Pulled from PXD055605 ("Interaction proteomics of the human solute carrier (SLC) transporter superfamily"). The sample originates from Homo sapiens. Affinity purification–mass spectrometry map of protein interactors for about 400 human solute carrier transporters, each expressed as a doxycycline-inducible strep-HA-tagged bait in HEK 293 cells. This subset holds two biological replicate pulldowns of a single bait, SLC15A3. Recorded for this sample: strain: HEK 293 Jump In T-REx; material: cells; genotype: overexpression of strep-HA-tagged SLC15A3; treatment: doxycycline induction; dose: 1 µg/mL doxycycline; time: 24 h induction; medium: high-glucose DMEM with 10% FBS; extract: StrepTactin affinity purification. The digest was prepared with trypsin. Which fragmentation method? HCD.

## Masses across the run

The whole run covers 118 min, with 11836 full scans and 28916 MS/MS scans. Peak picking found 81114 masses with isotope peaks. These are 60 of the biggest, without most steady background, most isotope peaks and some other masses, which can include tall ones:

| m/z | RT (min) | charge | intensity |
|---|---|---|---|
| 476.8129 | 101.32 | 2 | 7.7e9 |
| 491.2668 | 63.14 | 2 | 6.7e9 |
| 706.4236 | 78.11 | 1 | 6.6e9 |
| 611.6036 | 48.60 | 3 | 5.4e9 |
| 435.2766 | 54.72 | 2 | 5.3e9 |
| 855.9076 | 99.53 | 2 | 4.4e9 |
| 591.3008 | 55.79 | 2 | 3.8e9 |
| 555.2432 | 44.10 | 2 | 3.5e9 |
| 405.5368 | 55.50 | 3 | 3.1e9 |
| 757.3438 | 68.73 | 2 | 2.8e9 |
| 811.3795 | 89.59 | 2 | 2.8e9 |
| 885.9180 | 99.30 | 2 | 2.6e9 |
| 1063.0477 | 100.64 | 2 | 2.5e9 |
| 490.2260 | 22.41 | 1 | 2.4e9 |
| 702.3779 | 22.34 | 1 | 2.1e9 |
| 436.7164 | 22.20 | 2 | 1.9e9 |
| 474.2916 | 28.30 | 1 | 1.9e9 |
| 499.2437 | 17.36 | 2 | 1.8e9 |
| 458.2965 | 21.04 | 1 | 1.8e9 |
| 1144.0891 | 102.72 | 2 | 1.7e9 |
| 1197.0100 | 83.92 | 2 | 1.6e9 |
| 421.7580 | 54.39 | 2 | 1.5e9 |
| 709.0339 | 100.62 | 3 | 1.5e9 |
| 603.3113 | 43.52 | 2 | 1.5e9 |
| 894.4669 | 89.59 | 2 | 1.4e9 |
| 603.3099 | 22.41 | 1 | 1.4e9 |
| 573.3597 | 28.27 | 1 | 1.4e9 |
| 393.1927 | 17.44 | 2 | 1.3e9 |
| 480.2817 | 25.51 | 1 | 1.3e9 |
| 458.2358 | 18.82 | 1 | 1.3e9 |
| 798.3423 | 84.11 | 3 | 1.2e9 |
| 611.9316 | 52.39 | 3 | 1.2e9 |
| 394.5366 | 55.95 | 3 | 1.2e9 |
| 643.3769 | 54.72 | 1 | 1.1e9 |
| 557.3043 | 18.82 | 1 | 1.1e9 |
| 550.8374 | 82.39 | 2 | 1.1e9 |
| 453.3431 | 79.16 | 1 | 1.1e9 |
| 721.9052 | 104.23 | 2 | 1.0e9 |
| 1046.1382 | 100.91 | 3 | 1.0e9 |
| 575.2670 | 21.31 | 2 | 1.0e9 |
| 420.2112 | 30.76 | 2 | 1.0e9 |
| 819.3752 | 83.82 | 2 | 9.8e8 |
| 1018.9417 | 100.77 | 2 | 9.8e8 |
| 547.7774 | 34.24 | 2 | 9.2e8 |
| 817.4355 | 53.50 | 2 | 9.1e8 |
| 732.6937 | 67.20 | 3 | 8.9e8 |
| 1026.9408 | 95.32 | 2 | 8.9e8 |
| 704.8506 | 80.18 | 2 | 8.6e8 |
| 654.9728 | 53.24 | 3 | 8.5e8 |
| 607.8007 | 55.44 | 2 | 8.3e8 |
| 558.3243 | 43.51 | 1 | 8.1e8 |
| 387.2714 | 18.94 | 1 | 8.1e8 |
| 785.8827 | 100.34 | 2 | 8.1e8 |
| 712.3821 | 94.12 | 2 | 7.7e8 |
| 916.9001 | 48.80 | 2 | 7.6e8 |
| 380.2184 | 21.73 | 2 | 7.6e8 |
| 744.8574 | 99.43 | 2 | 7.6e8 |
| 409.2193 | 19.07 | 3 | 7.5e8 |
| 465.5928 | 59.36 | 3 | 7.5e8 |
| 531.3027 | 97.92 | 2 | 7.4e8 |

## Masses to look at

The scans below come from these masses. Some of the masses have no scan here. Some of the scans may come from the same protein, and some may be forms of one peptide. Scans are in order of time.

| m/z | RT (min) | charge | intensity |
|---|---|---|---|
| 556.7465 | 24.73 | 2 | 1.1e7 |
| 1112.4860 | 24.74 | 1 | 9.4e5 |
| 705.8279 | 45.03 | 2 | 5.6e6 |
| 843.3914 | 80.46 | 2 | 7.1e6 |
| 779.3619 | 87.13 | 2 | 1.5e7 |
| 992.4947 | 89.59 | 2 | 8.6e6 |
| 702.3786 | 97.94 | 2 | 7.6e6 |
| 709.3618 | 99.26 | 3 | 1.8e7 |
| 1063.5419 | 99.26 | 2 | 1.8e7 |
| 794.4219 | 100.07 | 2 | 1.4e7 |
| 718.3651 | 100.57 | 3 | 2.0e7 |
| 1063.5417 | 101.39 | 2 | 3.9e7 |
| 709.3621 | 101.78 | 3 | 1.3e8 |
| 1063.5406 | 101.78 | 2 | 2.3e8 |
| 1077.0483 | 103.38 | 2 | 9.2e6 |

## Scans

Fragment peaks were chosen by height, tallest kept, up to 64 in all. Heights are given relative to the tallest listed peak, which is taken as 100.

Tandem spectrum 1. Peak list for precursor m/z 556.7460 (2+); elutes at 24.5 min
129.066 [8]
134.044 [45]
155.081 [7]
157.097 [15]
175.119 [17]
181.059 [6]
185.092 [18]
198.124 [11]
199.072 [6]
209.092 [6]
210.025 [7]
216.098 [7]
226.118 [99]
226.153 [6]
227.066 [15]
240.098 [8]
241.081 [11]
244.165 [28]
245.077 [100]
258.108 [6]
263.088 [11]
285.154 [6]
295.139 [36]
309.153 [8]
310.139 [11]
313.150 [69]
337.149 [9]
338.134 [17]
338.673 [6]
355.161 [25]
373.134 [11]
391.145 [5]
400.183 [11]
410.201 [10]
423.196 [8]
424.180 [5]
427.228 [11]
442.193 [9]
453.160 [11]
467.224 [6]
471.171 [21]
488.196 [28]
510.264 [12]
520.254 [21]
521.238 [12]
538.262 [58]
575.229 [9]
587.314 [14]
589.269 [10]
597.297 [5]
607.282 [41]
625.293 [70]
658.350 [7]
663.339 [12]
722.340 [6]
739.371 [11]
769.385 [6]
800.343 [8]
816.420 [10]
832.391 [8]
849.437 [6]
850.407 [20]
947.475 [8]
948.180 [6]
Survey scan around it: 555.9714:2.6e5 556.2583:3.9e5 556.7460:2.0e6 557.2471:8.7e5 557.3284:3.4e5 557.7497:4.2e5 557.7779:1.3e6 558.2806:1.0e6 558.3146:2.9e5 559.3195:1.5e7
Fragment ions: int. GA (129.066); y1 (134.044); int. PG (155.081); a2 (157.097); b2 (185.092); int. PQ-CO (198.124); int. GAS (216.098); int. PQ (226.118); int. QE-H2O (240.098); y2-H2O (245.077); int. QE (258.108); y2 (263.088); a3 (285.154); b3-H2O (295.139); b3 (313.150); int. PQE-H2O (337.149); int. PQE (355.161); y3-H2O (373.134); y3 (391.145); b4 (410.201); int. SPQE (442.193); b5 (467.224); y4-NH3 (471.171); y4 (488.196); a6 (510.264); b6-H2O (520.254); b6-NH3 (521.238); b6 (538.262); y5 (575.229); a7 (597.297); b7-H2O (607.282); b7 (625.293); b8 (722.340); y8 (800.343); b9-H2O (832.391); b9 (850.407)
Sequences that fit:
#1 SPQPGASPQED (confidence 0.99)
Protein: Solute carrier family 15 member 3 (SLC15A3, Q8IY34)

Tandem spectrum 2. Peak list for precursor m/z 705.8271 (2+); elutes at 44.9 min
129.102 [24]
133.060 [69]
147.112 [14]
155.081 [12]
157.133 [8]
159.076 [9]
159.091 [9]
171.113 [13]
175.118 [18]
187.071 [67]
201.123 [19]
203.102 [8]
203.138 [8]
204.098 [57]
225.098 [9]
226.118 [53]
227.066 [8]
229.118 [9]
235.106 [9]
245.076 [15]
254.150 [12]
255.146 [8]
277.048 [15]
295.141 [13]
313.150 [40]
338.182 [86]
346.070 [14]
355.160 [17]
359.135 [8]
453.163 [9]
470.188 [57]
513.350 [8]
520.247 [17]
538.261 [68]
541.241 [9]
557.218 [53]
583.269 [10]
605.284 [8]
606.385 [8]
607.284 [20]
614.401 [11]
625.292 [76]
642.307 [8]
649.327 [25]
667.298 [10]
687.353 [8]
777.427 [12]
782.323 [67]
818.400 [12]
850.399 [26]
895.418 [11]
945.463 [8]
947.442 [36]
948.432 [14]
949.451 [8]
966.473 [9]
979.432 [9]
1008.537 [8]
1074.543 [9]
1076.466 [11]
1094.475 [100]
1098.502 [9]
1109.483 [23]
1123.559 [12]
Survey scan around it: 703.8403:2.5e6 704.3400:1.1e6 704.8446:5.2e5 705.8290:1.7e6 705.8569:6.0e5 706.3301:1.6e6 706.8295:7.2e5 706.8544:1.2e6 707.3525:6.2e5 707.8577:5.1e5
Relative to scan 1, this peptide measures about 298.16 Da heavier. The peaks in common include scan 1's b3, b6, b7 and b9. Shifted by that mass: that scan's y8 to 1098.502 (y11 here).
Fragment ions: y1 (133.060); int. PG (155.081); int. AS (159.076); y2-NH3 (187.071); int. DI-CO (201.123); y2 (204.098); int. PQ (226.118); int. ED-H2O (227.066); int. DI (229.118); int. ED (245.076); b3-H2O (295.141); b3 (313.150); int. PQE (355.160); int. PQED (470.188); b6-H2O (520.247); b6 (538.261); int. PQEDI (583.269); b7-H2O (607.284); b7 (625.292); b9 (850.399); b11-H2O (1076.466); b11 (1094.475); y11 (1098.502)
Sequences that fit:
#1 SPQPGASPQEDIAN (confidence 0.99)
Protein: Solute carrier family 15 member 3 (SLC15A3, Q8IY34)

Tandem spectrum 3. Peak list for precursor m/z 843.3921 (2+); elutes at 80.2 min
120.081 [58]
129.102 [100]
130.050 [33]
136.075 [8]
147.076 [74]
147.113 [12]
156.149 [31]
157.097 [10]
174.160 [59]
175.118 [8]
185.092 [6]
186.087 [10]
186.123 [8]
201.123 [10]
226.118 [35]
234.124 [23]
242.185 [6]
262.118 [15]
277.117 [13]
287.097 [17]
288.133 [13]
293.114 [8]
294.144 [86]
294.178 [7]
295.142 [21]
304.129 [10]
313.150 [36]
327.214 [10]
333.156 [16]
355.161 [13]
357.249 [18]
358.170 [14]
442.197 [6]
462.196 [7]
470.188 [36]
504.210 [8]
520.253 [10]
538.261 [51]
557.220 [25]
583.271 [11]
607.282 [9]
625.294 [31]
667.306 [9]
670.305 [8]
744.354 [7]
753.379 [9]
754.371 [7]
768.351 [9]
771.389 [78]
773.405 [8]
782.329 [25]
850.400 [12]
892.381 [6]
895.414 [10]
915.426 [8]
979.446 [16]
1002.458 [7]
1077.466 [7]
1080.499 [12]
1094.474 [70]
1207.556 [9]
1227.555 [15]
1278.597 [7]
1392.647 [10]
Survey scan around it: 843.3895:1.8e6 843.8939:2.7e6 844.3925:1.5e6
Relative to scan 2, this peptide measures about 275.13 Da heavier. The peaks in common include scan 2's b3, b6, b7, b9 and b11.
Fragment ions: imm(F) (120.081); y1-NH3 (130.050); y1 (147.076); a2 (157.097); b2 (185.092); int. AN (186.087); int. PQ (226.118); int. NF-CO (234.124); int. NF (262.118); y2-NH3 (277.117); y2 (294.144); b3-H2O (295.142); b3 (313.150); int. ANF (333.156); int. PQE (355.161); y4-NH3 (462.196); int. PQED (470.188); b6-H2O (520.253); b6 (538.261); int. PQEDI (583.271); b7-H2O (607.282); b7 (625.294); b9 (850.400); b10 (979.446); b11 (1094.474); b12 (1207.556); b13 (1278.597); b14 (1392.647)
Sequences that fit:
#1 SPQPGASPQEDIANFQ (confidence 0.99)
Protein: Solute carrier family 15 member 3 (SLC15A3, Q8IY34)

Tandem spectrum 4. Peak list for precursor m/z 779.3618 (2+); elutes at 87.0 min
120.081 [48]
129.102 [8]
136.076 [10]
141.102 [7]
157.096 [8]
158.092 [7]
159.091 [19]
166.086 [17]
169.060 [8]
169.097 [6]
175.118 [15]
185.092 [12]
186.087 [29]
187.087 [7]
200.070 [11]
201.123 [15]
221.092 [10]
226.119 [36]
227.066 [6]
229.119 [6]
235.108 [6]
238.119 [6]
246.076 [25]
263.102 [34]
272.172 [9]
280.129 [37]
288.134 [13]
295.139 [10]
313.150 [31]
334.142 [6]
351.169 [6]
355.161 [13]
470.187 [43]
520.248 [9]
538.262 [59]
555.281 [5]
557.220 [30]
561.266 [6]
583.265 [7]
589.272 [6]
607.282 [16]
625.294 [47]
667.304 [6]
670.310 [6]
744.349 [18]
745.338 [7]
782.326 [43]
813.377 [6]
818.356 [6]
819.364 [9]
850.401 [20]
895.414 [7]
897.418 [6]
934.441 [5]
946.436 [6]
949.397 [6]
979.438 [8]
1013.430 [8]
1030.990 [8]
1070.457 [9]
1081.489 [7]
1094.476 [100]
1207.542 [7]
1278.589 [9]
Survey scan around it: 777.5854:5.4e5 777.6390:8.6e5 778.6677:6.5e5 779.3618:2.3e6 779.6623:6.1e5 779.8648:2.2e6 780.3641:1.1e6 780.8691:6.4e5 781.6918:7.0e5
Compared with scan 3, this peptide measures about 128.06 Da lighter. The peaks in common include scan 3's b2, b3, b6, b7, b9, b10, b11 and b13. Moved by the same mass: scan 3's y2 to 166.086 (y1 here).
Fragment ions: imm(F) (120.081); a2 (157.096); int. AN-CO (158.092); y1 (166.086); b2 (185.092); int. AN (186.087); int. DI-CO (201.123); int. PQ (226.119); int. DI (229.119); y2-NH3 (263.102); y2 (280.129); b3-H2O (295.139); b3 (313.150); y3-NH3 (334.142); y3 (351.169); int. PQE (355.161); int. PQED (470.187); b6-H2O (520.248); b6 (538.262); y5-H2O (561.266); b7-H2O (607.282); b7 (625.294); b9 (850.401); b10 (979.438); b11 (1094.476); b13 (1278.589)
Sequences that fit:
#1 SPQPGASPQEDIANF (confidence 0.99)
Protein: Solute carrier family 15 member 3 (SLC15A3, Q8IY34)

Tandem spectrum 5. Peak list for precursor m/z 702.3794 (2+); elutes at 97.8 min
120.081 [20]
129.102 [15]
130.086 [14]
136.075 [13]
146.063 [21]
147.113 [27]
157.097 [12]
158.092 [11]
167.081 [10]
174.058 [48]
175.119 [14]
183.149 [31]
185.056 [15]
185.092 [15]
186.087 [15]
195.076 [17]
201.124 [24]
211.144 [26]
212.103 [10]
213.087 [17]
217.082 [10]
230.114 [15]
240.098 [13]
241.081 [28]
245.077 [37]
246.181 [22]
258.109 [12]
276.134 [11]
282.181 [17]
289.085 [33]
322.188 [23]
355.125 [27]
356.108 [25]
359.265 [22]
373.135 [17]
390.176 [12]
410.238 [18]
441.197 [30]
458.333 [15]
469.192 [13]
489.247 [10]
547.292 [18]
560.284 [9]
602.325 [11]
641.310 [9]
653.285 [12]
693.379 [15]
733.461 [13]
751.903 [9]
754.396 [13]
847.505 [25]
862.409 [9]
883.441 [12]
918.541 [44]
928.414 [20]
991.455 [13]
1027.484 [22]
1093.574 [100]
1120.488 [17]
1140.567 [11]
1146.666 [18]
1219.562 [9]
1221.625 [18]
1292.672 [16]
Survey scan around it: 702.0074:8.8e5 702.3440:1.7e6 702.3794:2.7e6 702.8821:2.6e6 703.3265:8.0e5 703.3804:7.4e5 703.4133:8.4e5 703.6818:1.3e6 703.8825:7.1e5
Fragment ions: imm(F) (120.081); y1-H2O (129.102); y1-NH3 (130.086); y1 (147.113); a2 (230.114); b2-H2O (240.098); b2-NH3 (241.081); y2 (246.181); b2 (258.109); b3-H2O (355.125); b3-NH3 (356.108); y3 (359.265); b3 (373.135); int. NFQ (390.176); y4 (458.333); b4-NH3 (469.192); int. NFQV (489.247); b6-H2O (653.285); p-H2O++ (693.379); y6 (733.461); y7 (847.505); y8 (918.541); b8-H2O (928.414); b9-H2O (1027.484); b10-H2O (1140.567)
Sequences that fit:
#1 QEDIANFQVLVK (confidence 0.99)
Protein: Solute carrier family 15 member 3 (SLC15A3, Q8IY34)

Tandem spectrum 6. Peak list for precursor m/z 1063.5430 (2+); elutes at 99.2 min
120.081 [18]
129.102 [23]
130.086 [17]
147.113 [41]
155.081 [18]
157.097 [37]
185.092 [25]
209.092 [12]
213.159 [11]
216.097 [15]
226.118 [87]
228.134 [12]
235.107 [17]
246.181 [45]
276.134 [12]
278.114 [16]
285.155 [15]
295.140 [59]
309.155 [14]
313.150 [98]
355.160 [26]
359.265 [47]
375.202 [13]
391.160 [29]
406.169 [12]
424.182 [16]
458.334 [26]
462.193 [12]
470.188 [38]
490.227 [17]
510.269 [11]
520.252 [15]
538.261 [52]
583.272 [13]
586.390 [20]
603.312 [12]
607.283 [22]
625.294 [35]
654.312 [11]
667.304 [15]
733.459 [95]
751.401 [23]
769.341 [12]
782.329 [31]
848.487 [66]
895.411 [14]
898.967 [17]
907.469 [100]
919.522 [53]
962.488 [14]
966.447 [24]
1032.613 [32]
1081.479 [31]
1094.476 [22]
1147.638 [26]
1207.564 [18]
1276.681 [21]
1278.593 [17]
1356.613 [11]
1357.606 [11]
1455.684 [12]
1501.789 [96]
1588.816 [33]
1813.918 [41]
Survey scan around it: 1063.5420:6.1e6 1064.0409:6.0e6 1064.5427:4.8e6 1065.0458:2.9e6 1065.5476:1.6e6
Against scan 3, this peptide measures about 440.30 Da heavier. Recurring here: scan 3's b2, b3, b6, b7, b11, b12 and b13.
Fragment ions: imm(F) (120.081); y1-H2O (129.102); y1-NH3 (130.086); y1 (147.113); int. PG (155.081); a2 (157.097); b2 (185.092); int. VL (213.159); int. GAS (216.097); int. PQ (226.118); int. QV (228.134); y2 (246.181); int. FQ (276.134); a3 (285.155); b3-H2O (295.140); b3 (313.150); int. PQE (355.160); y3 (359.265); int. FQV (375.202); int. N[+0.9840]FQ (391.160); y4 (458.334); int. PQED (470.188); int. N[+0.9840]FQV (490.227); a6 (510.269); b6-H2O (520.252); b6 (538.261); int. PQEDI (583.272); y5 (586.390); b7-H2O (607.283); b7 (625.294); int. PQEDIA (654.312); y6 (733.459); y13++ (751.401); y7 (848.487); y17-NH3++ (898.967); y17++ (907.469); y8 (919.522); y18-H2O++ (962.488); y9 (1032.613); b11 (1094.476); y10 (1147.638); b12 (1207.564); y11 (1276.681); b13 (1278.593); y13 (1501.789); y14 (1588.816); y17 (1813.918)
Sequences that fit:
#1 SPQPGASPQEDIAN[+0.9840]FQVLVK (confidence 0.99)
Protein: Solute carrier family 15 member 3 (SLC15A3, Q8IY34)

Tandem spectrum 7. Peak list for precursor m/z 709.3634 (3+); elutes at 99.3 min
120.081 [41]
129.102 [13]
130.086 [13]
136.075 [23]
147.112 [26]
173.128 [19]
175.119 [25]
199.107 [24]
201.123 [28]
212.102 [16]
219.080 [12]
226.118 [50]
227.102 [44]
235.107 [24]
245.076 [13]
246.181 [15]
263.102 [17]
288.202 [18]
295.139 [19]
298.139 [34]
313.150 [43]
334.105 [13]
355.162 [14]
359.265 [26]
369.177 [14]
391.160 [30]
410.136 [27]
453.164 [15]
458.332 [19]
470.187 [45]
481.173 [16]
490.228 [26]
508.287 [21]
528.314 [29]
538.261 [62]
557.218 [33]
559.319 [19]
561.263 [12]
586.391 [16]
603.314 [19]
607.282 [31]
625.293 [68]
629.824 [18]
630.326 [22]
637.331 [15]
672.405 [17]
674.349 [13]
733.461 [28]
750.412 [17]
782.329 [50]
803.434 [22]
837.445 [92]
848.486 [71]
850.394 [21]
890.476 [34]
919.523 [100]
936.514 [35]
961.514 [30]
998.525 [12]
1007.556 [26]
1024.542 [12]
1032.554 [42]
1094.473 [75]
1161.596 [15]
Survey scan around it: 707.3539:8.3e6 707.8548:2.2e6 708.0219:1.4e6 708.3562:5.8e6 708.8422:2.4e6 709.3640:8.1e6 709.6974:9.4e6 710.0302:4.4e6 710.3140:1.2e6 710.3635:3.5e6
Same neutral mass as scan 6, at another charge and at about the same time. Shared peaks include scan 6's y1, y2, y3, y4, y5, y6, y7 and y8.
Fragment ions: imm(F) (120.081); y1-H2O (129.102); y1-NH3 (130.086); y1 (147.112); int. PGA (226.118); y2 (246.181); b3-H2O (295.139); b3 (313.150); int. PQE (355.162); y3 (359.265); int. N[+0.9840]FQ (391.160); y4 (458.332); int. PQED (470.187); int. N[+0.9840]FQV (490.228); b6 (538.261); y5 (586.391); b7-H2O (607.282); b7 (625.293); y11-NH3++ (630.326); y6 (733.461); y7 (848.486); y8 (919.523); b11 (1094.473)
Sequences that fit:
#1 SPQPGASPQEDIAN[+0.9840]FQVLVK (confidence 0.98)
Protein: Solute carrier family 15 member 3 (SLC15A3, Q8IY34)

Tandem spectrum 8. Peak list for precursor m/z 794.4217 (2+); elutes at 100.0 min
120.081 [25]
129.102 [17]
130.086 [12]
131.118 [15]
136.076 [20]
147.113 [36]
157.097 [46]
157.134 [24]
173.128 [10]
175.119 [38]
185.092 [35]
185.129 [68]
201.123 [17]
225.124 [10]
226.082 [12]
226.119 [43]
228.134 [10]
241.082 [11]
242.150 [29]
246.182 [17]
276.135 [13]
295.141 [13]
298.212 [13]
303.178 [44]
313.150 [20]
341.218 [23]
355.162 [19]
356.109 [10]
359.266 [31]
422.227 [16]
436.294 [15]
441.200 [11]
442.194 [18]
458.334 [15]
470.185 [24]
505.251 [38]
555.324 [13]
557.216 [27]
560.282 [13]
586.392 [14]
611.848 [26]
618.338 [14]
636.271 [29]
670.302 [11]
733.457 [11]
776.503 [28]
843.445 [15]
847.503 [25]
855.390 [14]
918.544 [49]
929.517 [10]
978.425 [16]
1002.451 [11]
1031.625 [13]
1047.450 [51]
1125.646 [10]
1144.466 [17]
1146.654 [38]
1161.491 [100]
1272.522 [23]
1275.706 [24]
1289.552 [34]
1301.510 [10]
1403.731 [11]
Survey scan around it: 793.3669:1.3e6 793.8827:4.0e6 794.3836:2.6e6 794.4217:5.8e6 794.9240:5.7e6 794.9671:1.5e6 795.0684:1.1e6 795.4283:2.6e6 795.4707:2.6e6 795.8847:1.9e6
Relative to scan 5, the neutral mass is about 184.08 Da heavier. Recurring here: scan 5's y1, y2, y3, y4, y6, y7 and y8. Shifted by that mass: that scan's b2 to 442.194 (b4 here), b3 to 557.216 (b5 here).
Fragment ions: imm(F) (120.081); y1-H2O (129.102); y1-NH3 (130.086); y1 (147.113); a2 (157.097); b2 (185.092); y2 (246.182); b3-H2O (295.141); b3 (313.150); int. QVL (341.218); int. PQE (355.162); y3 (359.266); b4 (442.194); y4 (458.334); b5 (557.216); y5 (586.392); b6 (670.302); y6 (733.457); y7 (847.503); b8 (855.390); y8 (918.544); b9 (1002.451); y9 (1031.625); y10 (1146.654); y11 (1275.706)
Sequences that fit:
#1 SPQEDIANFQVLVK (confidence 0.99)
Protein: Solute carrier family 15 member 3 (SLC15A3, Q8IY34)

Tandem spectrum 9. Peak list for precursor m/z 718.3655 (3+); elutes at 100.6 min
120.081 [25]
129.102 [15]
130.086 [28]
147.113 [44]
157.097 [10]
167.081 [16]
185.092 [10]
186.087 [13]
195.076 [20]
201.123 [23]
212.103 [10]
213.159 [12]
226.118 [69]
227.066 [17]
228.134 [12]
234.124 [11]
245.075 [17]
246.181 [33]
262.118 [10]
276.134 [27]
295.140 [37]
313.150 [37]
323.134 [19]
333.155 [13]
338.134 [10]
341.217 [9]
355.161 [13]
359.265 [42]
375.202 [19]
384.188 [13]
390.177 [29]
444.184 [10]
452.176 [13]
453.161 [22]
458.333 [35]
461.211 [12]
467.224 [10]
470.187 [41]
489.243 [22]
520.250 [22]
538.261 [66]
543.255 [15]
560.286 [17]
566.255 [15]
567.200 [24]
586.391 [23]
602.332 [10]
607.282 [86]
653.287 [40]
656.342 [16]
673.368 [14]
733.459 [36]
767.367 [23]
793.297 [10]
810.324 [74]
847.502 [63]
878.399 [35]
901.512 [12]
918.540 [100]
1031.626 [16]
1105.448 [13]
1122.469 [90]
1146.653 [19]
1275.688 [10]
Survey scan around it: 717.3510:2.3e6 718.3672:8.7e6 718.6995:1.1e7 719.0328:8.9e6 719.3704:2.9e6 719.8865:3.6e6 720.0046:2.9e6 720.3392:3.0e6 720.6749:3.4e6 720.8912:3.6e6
Compared with scan 6, the neutral mass is about 27.00 Da heavier. The peaks in common include scan 6's b3, b6, y1, y2, y3, y4, y5 and y6.
Fragment ions: imm(F) (120.081); y1-H2O (129.102); y1-NH3 (130.086); y1 (147.113); a2 (157.097); b2-H2O (167.081); b2 (185.092); int. AN (186.087); int. VL (213.159); int. PQ (226.118); int. ED-H2O (227.066); int. QV (228.134); int. NF-CO (234.124); int. ED (245.075); y2 (246.181); int. NF (262.118); int. FQ (276.134); b3-H2O (295.140); b3 (313.150); int. ANF (333.155); int. QVL (341.217); int. PQE (355.161); y3 (359.265); int. FQV (375.202); int. NFQ (390.177); y4 (458.333); int. ANFQ (461.211); b5 (467.224); int. S[+27.9949]PQE (470.187); int. NFQV (489.243); b6-H2O (520.250); b6 (538.261); int. PQPGAS[+27.9949] (566.255); y5 (586.391); b7 (653.287); y6 (733.459); y7 (847.502); b9 (878.399); y8-NH3 (901.512); y8 (918.540); y9 (1031.626); b11-NH3 (1105.448); b11 (1122.469); y10 (1146.653); y11 (1275.688)
Sequences that fit:
#1 SPQPGAS[+27.9949]PQEDIANFQVLVK (confidence 0.85)
Protein: Solute carrier family 15 member 3 (SLC15A3, Q8IY34)

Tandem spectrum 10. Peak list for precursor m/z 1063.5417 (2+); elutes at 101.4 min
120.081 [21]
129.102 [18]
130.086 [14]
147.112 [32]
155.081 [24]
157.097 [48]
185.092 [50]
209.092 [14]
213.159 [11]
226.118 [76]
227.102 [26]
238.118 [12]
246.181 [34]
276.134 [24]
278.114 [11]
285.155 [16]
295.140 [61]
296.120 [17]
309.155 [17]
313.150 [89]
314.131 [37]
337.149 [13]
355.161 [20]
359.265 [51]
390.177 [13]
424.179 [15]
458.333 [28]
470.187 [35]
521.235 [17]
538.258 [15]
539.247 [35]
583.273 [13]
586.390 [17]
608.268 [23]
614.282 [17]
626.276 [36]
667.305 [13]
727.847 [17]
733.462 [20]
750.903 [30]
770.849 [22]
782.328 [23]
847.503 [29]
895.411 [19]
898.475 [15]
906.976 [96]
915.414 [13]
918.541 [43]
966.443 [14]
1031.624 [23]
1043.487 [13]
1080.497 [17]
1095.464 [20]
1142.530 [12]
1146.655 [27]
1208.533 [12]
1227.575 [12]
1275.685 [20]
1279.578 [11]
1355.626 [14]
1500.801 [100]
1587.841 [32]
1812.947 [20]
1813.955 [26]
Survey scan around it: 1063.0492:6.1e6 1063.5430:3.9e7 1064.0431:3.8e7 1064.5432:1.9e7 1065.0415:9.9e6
Same neutral mass as scan 7, at another charge, but 2 min later. A modification may sit on another residue here, which would move the fragments between the two sites. Recurring here: that scan's y1, y2, y3, y4, y5 and y6.
Fragment ions: imm(F) (120.081); y1-H2O (129.102); y1-NH3 (130.086); y1 (147.112); int. PG (155.081); a2 (157.097); b2 (185.092); int. VL (213.159); int. PQ (226.118); int. PQ[+0.9840] (227.102); y2 (246.181); int. FQ (276.134); int. SPQ-H2O (295.140); b3-H2O (296.120); int. SPQ (313.150); b3 (314.131); int. PQE-H2O (337.149); int. PQE (355.161); y3 (359.265); int. NFQ (390.177); y4 (458.333); int. PQED (470.187); b6-H2O (521.235); int. PGASPQ (538.258); b6 (539.247); int. PQEDI (583.273); y5 (586.390); b7-H2O (608.268); b7 (626.276); y6 (733.462); y13++ (750.903); y7 (847.503); y17-NH3++ (898.475); y17++ (906.976); y8 (918.541); y9 (1031.624); b11 (1095.464); y10 (1146.655); b12 (1208.533); y11 (1275.685); b13 (1279.578); y13 (1500.801); y14 (1587.841); y17 (1812.947); y17 M+1 (1813.955)
Sequences that fit:
#1 SPQ[+0.9840]PGASPQEDIANFQVLVK (confidence 0.98)
Protein: Solute carrier family 15 member 3 (SLC15A3, Q8IY34)

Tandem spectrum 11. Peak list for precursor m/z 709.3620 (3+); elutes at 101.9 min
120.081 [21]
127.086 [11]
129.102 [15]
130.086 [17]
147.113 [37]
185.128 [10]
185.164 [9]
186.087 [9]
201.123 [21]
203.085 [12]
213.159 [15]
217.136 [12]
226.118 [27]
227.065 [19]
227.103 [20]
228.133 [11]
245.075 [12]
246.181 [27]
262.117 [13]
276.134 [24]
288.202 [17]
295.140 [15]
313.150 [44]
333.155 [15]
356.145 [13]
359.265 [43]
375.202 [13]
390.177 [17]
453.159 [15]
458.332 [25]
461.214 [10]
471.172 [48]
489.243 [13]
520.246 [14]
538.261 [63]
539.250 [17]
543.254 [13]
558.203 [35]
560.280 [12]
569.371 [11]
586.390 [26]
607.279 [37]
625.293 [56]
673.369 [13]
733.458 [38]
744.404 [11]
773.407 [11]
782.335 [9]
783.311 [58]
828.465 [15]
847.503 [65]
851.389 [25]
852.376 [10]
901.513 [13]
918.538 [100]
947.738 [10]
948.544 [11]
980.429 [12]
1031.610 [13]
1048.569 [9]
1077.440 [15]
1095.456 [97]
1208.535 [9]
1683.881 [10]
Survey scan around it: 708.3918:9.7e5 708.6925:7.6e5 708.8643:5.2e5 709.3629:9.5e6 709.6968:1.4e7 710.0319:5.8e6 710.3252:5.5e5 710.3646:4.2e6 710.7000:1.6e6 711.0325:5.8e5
The same precursor as scan 7, but 3 min later. A modification may sit on another residue here, which would move the fragments between the two sites. Shared peaks include that scan's b6, b7, y1, y2, y3, y4, y5 and y6.
Fragment ions: imm(F) (120.081); y1-H2O (129.102); y1-NH3 (130.086); y1 (147.113); int. IA (185.128); int. VL-CO (185.164); int. AN (186.087); int. VL (213.159); int. PQ (226.118); int. ED-H2O (227.065); int. PQ[+0.9840] (227.103); int. QV (228.133); int. ED (245.075); y2 (246.181); int. NF (262.117); int. FQ (276.134); b3-H2O (295.140); b3 (313.150); int. ANF (333.155); int. PQ[+0.9840]E (356.145); y3 (359.265); int. FQV (375.202); int. NFQ (390.177); y4 (458.332); int. ANFQ (461.214); int. PQ[+0.9840]ED (471.172); int. NFQV (489.243); b6-H2O (520.246); b6 (538.261); y5 (586.390); b7-H2O (607.279); b7 (625.293); y6 (733.458); y7 (847.503); b9 (851.389); y8-NH3 (901.513); y8 (918.538); b10 (980.429); b11-H2O (1077.440); b11 (1095.456); b12 (1208.535)
Sequences that fit:
#1 SPQPGASPQ[+0.9840]EDIANFQVLVK (confidence 0.95)
Protein: Solute carrier family 15 member 3 (SLC15A3, Q8IY34)

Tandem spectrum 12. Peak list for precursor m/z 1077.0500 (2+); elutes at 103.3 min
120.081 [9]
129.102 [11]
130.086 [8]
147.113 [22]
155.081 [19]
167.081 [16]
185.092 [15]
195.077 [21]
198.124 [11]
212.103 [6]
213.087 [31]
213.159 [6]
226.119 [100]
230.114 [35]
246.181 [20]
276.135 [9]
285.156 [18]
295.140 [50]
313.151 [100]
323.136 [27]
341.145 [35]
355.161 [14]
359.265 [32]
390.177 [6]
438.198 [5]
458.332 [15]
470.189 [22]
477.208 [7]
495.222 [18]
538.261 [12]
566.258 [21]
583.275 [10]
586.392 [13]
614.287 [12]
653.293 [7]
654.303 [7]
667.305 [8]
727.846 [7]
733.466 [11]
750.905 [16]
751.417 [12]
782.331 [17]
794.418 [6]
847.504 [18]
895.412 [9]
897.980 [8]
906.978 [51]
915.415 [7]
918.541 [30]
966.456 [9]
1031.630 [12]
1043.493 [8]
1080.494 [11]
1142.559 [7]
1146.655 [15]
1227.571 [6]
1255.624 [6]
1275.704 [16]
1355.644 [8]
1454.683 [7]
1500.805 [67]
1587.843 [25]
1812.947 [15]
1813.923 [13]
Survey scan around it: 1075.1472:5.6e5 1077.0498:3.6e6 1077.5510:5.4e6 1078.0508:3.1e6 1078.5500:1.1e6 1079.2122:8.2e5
Same neutral mass as scan 9, at another charge, but 3 min later. A modification may sit on another residue here, which would move the fragments between the two sites. Recurring here: scan 9's y4, y5, y6, y7, y8, y9, y10 and y11.
Fragment ions: imm(F) (120.081); y1-H2O (129.102); y1-NH3 (130.086); y1 (147.113); int. PG (155.081); a2 (185.092); b2-H2O (195.077); int. PQ-CO (198.124); b2 (213.087); int. VL (213.159); int. PQ (226.119); y2 (246.181); int. FQ (276.135); a3 (313.151); b3-H2O (323.136); b3 (341.145); int. PQE (355.161); y3 (359.265); int. NFQ (390.177); b4 (438.198); y4 (458.332); int. PQED (470.189); b5-H2O (477.208); b5 (495.222); a6 (538.261); b6 (566.258); int. PQEDI (583.275); y5 (586.392); b7 (653.293); y6 (733.466); y13++ (750.905); y14++ (794.418); y7 (847.504); y17-H2O++ (897.980); y17++ (906.978); y8 (918.541); y9 (1031.630); y10 (1146.655); y11 (1275.704); y13 (1500.805); y14 (1587.843); y17 (1812.947)
Sequences that fit:
#1 [+27.9949]-SPQPGASPQEDIANFQVLVK (confidence 0.60)
#2 S[+27.9949]PQPGASPQEDIANFQVLVK (confidence 0.30)
Same sequence; the site is what is uncertain.
Protein: Solute carrier family 15 member 3 (SLC15A3, Q8IY34)

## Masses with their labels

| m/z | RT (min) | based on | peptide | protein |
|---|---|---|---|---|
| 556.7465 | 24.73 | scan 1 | SPQPGASPQED | SLC15A3 |
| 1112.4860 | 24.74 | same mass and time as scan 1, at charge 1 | SPQPGASPQED | SLC15A3 |
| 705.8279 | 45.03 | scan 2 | SPQPGASPQEDIAN | SLC15A3 |
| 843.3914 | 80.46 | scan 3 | SPQPGASPQEDIANFQ | SLC15A3 |
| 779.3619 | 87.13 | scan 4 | SPQPGASPQEDIANF | SLC15A3 |
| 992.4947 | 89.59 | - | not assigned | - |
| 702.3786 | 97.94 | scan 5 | QEDIANFQVLVK | SLC15A3 |
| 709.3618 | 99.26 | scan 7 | SPQPGASPQEDIAN[+0.9840]FQVLVK | SLC15A3 |
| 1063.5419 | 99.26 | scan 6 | SPQPGASPQEDIAN[+0.9840]FQVLVK | SLC15A3 |
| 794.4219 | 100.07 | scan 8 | SPQEDIANFQVLVK | SLC15A3 |
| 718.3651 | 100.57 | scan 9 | SPQPGAS[+27.9949]PQEDIANFQVLVK | SLC15A3 |
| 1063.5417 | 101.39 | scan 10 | SPQ[+0.9840]PGASPQEDIANFQVLVK | SLC15A3 |
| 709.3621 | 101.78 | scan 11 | SPQPGASPQ[+0.9840]EDIANFQVLVK | SLC15A3 |
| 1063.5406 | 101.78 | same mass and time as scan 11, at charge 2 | SPQPGASPQ[+0.9840]EDIANFQVLVK | SLC15A3 |
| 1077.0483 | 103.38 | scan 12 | [+27.9949]-SPQPGASPQEDIANFQVLVK (site uncertain) | SLC15A3 |

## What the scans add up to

- Scans 1, 2, 3, 4, 5, 6, 7, 8, 9, 10, 11 and 12: 7 peptides of Solute carrier family 15 member 3 (SLC15A3, Q8IY34). These scans cover residues 296-315 of its 581 residues.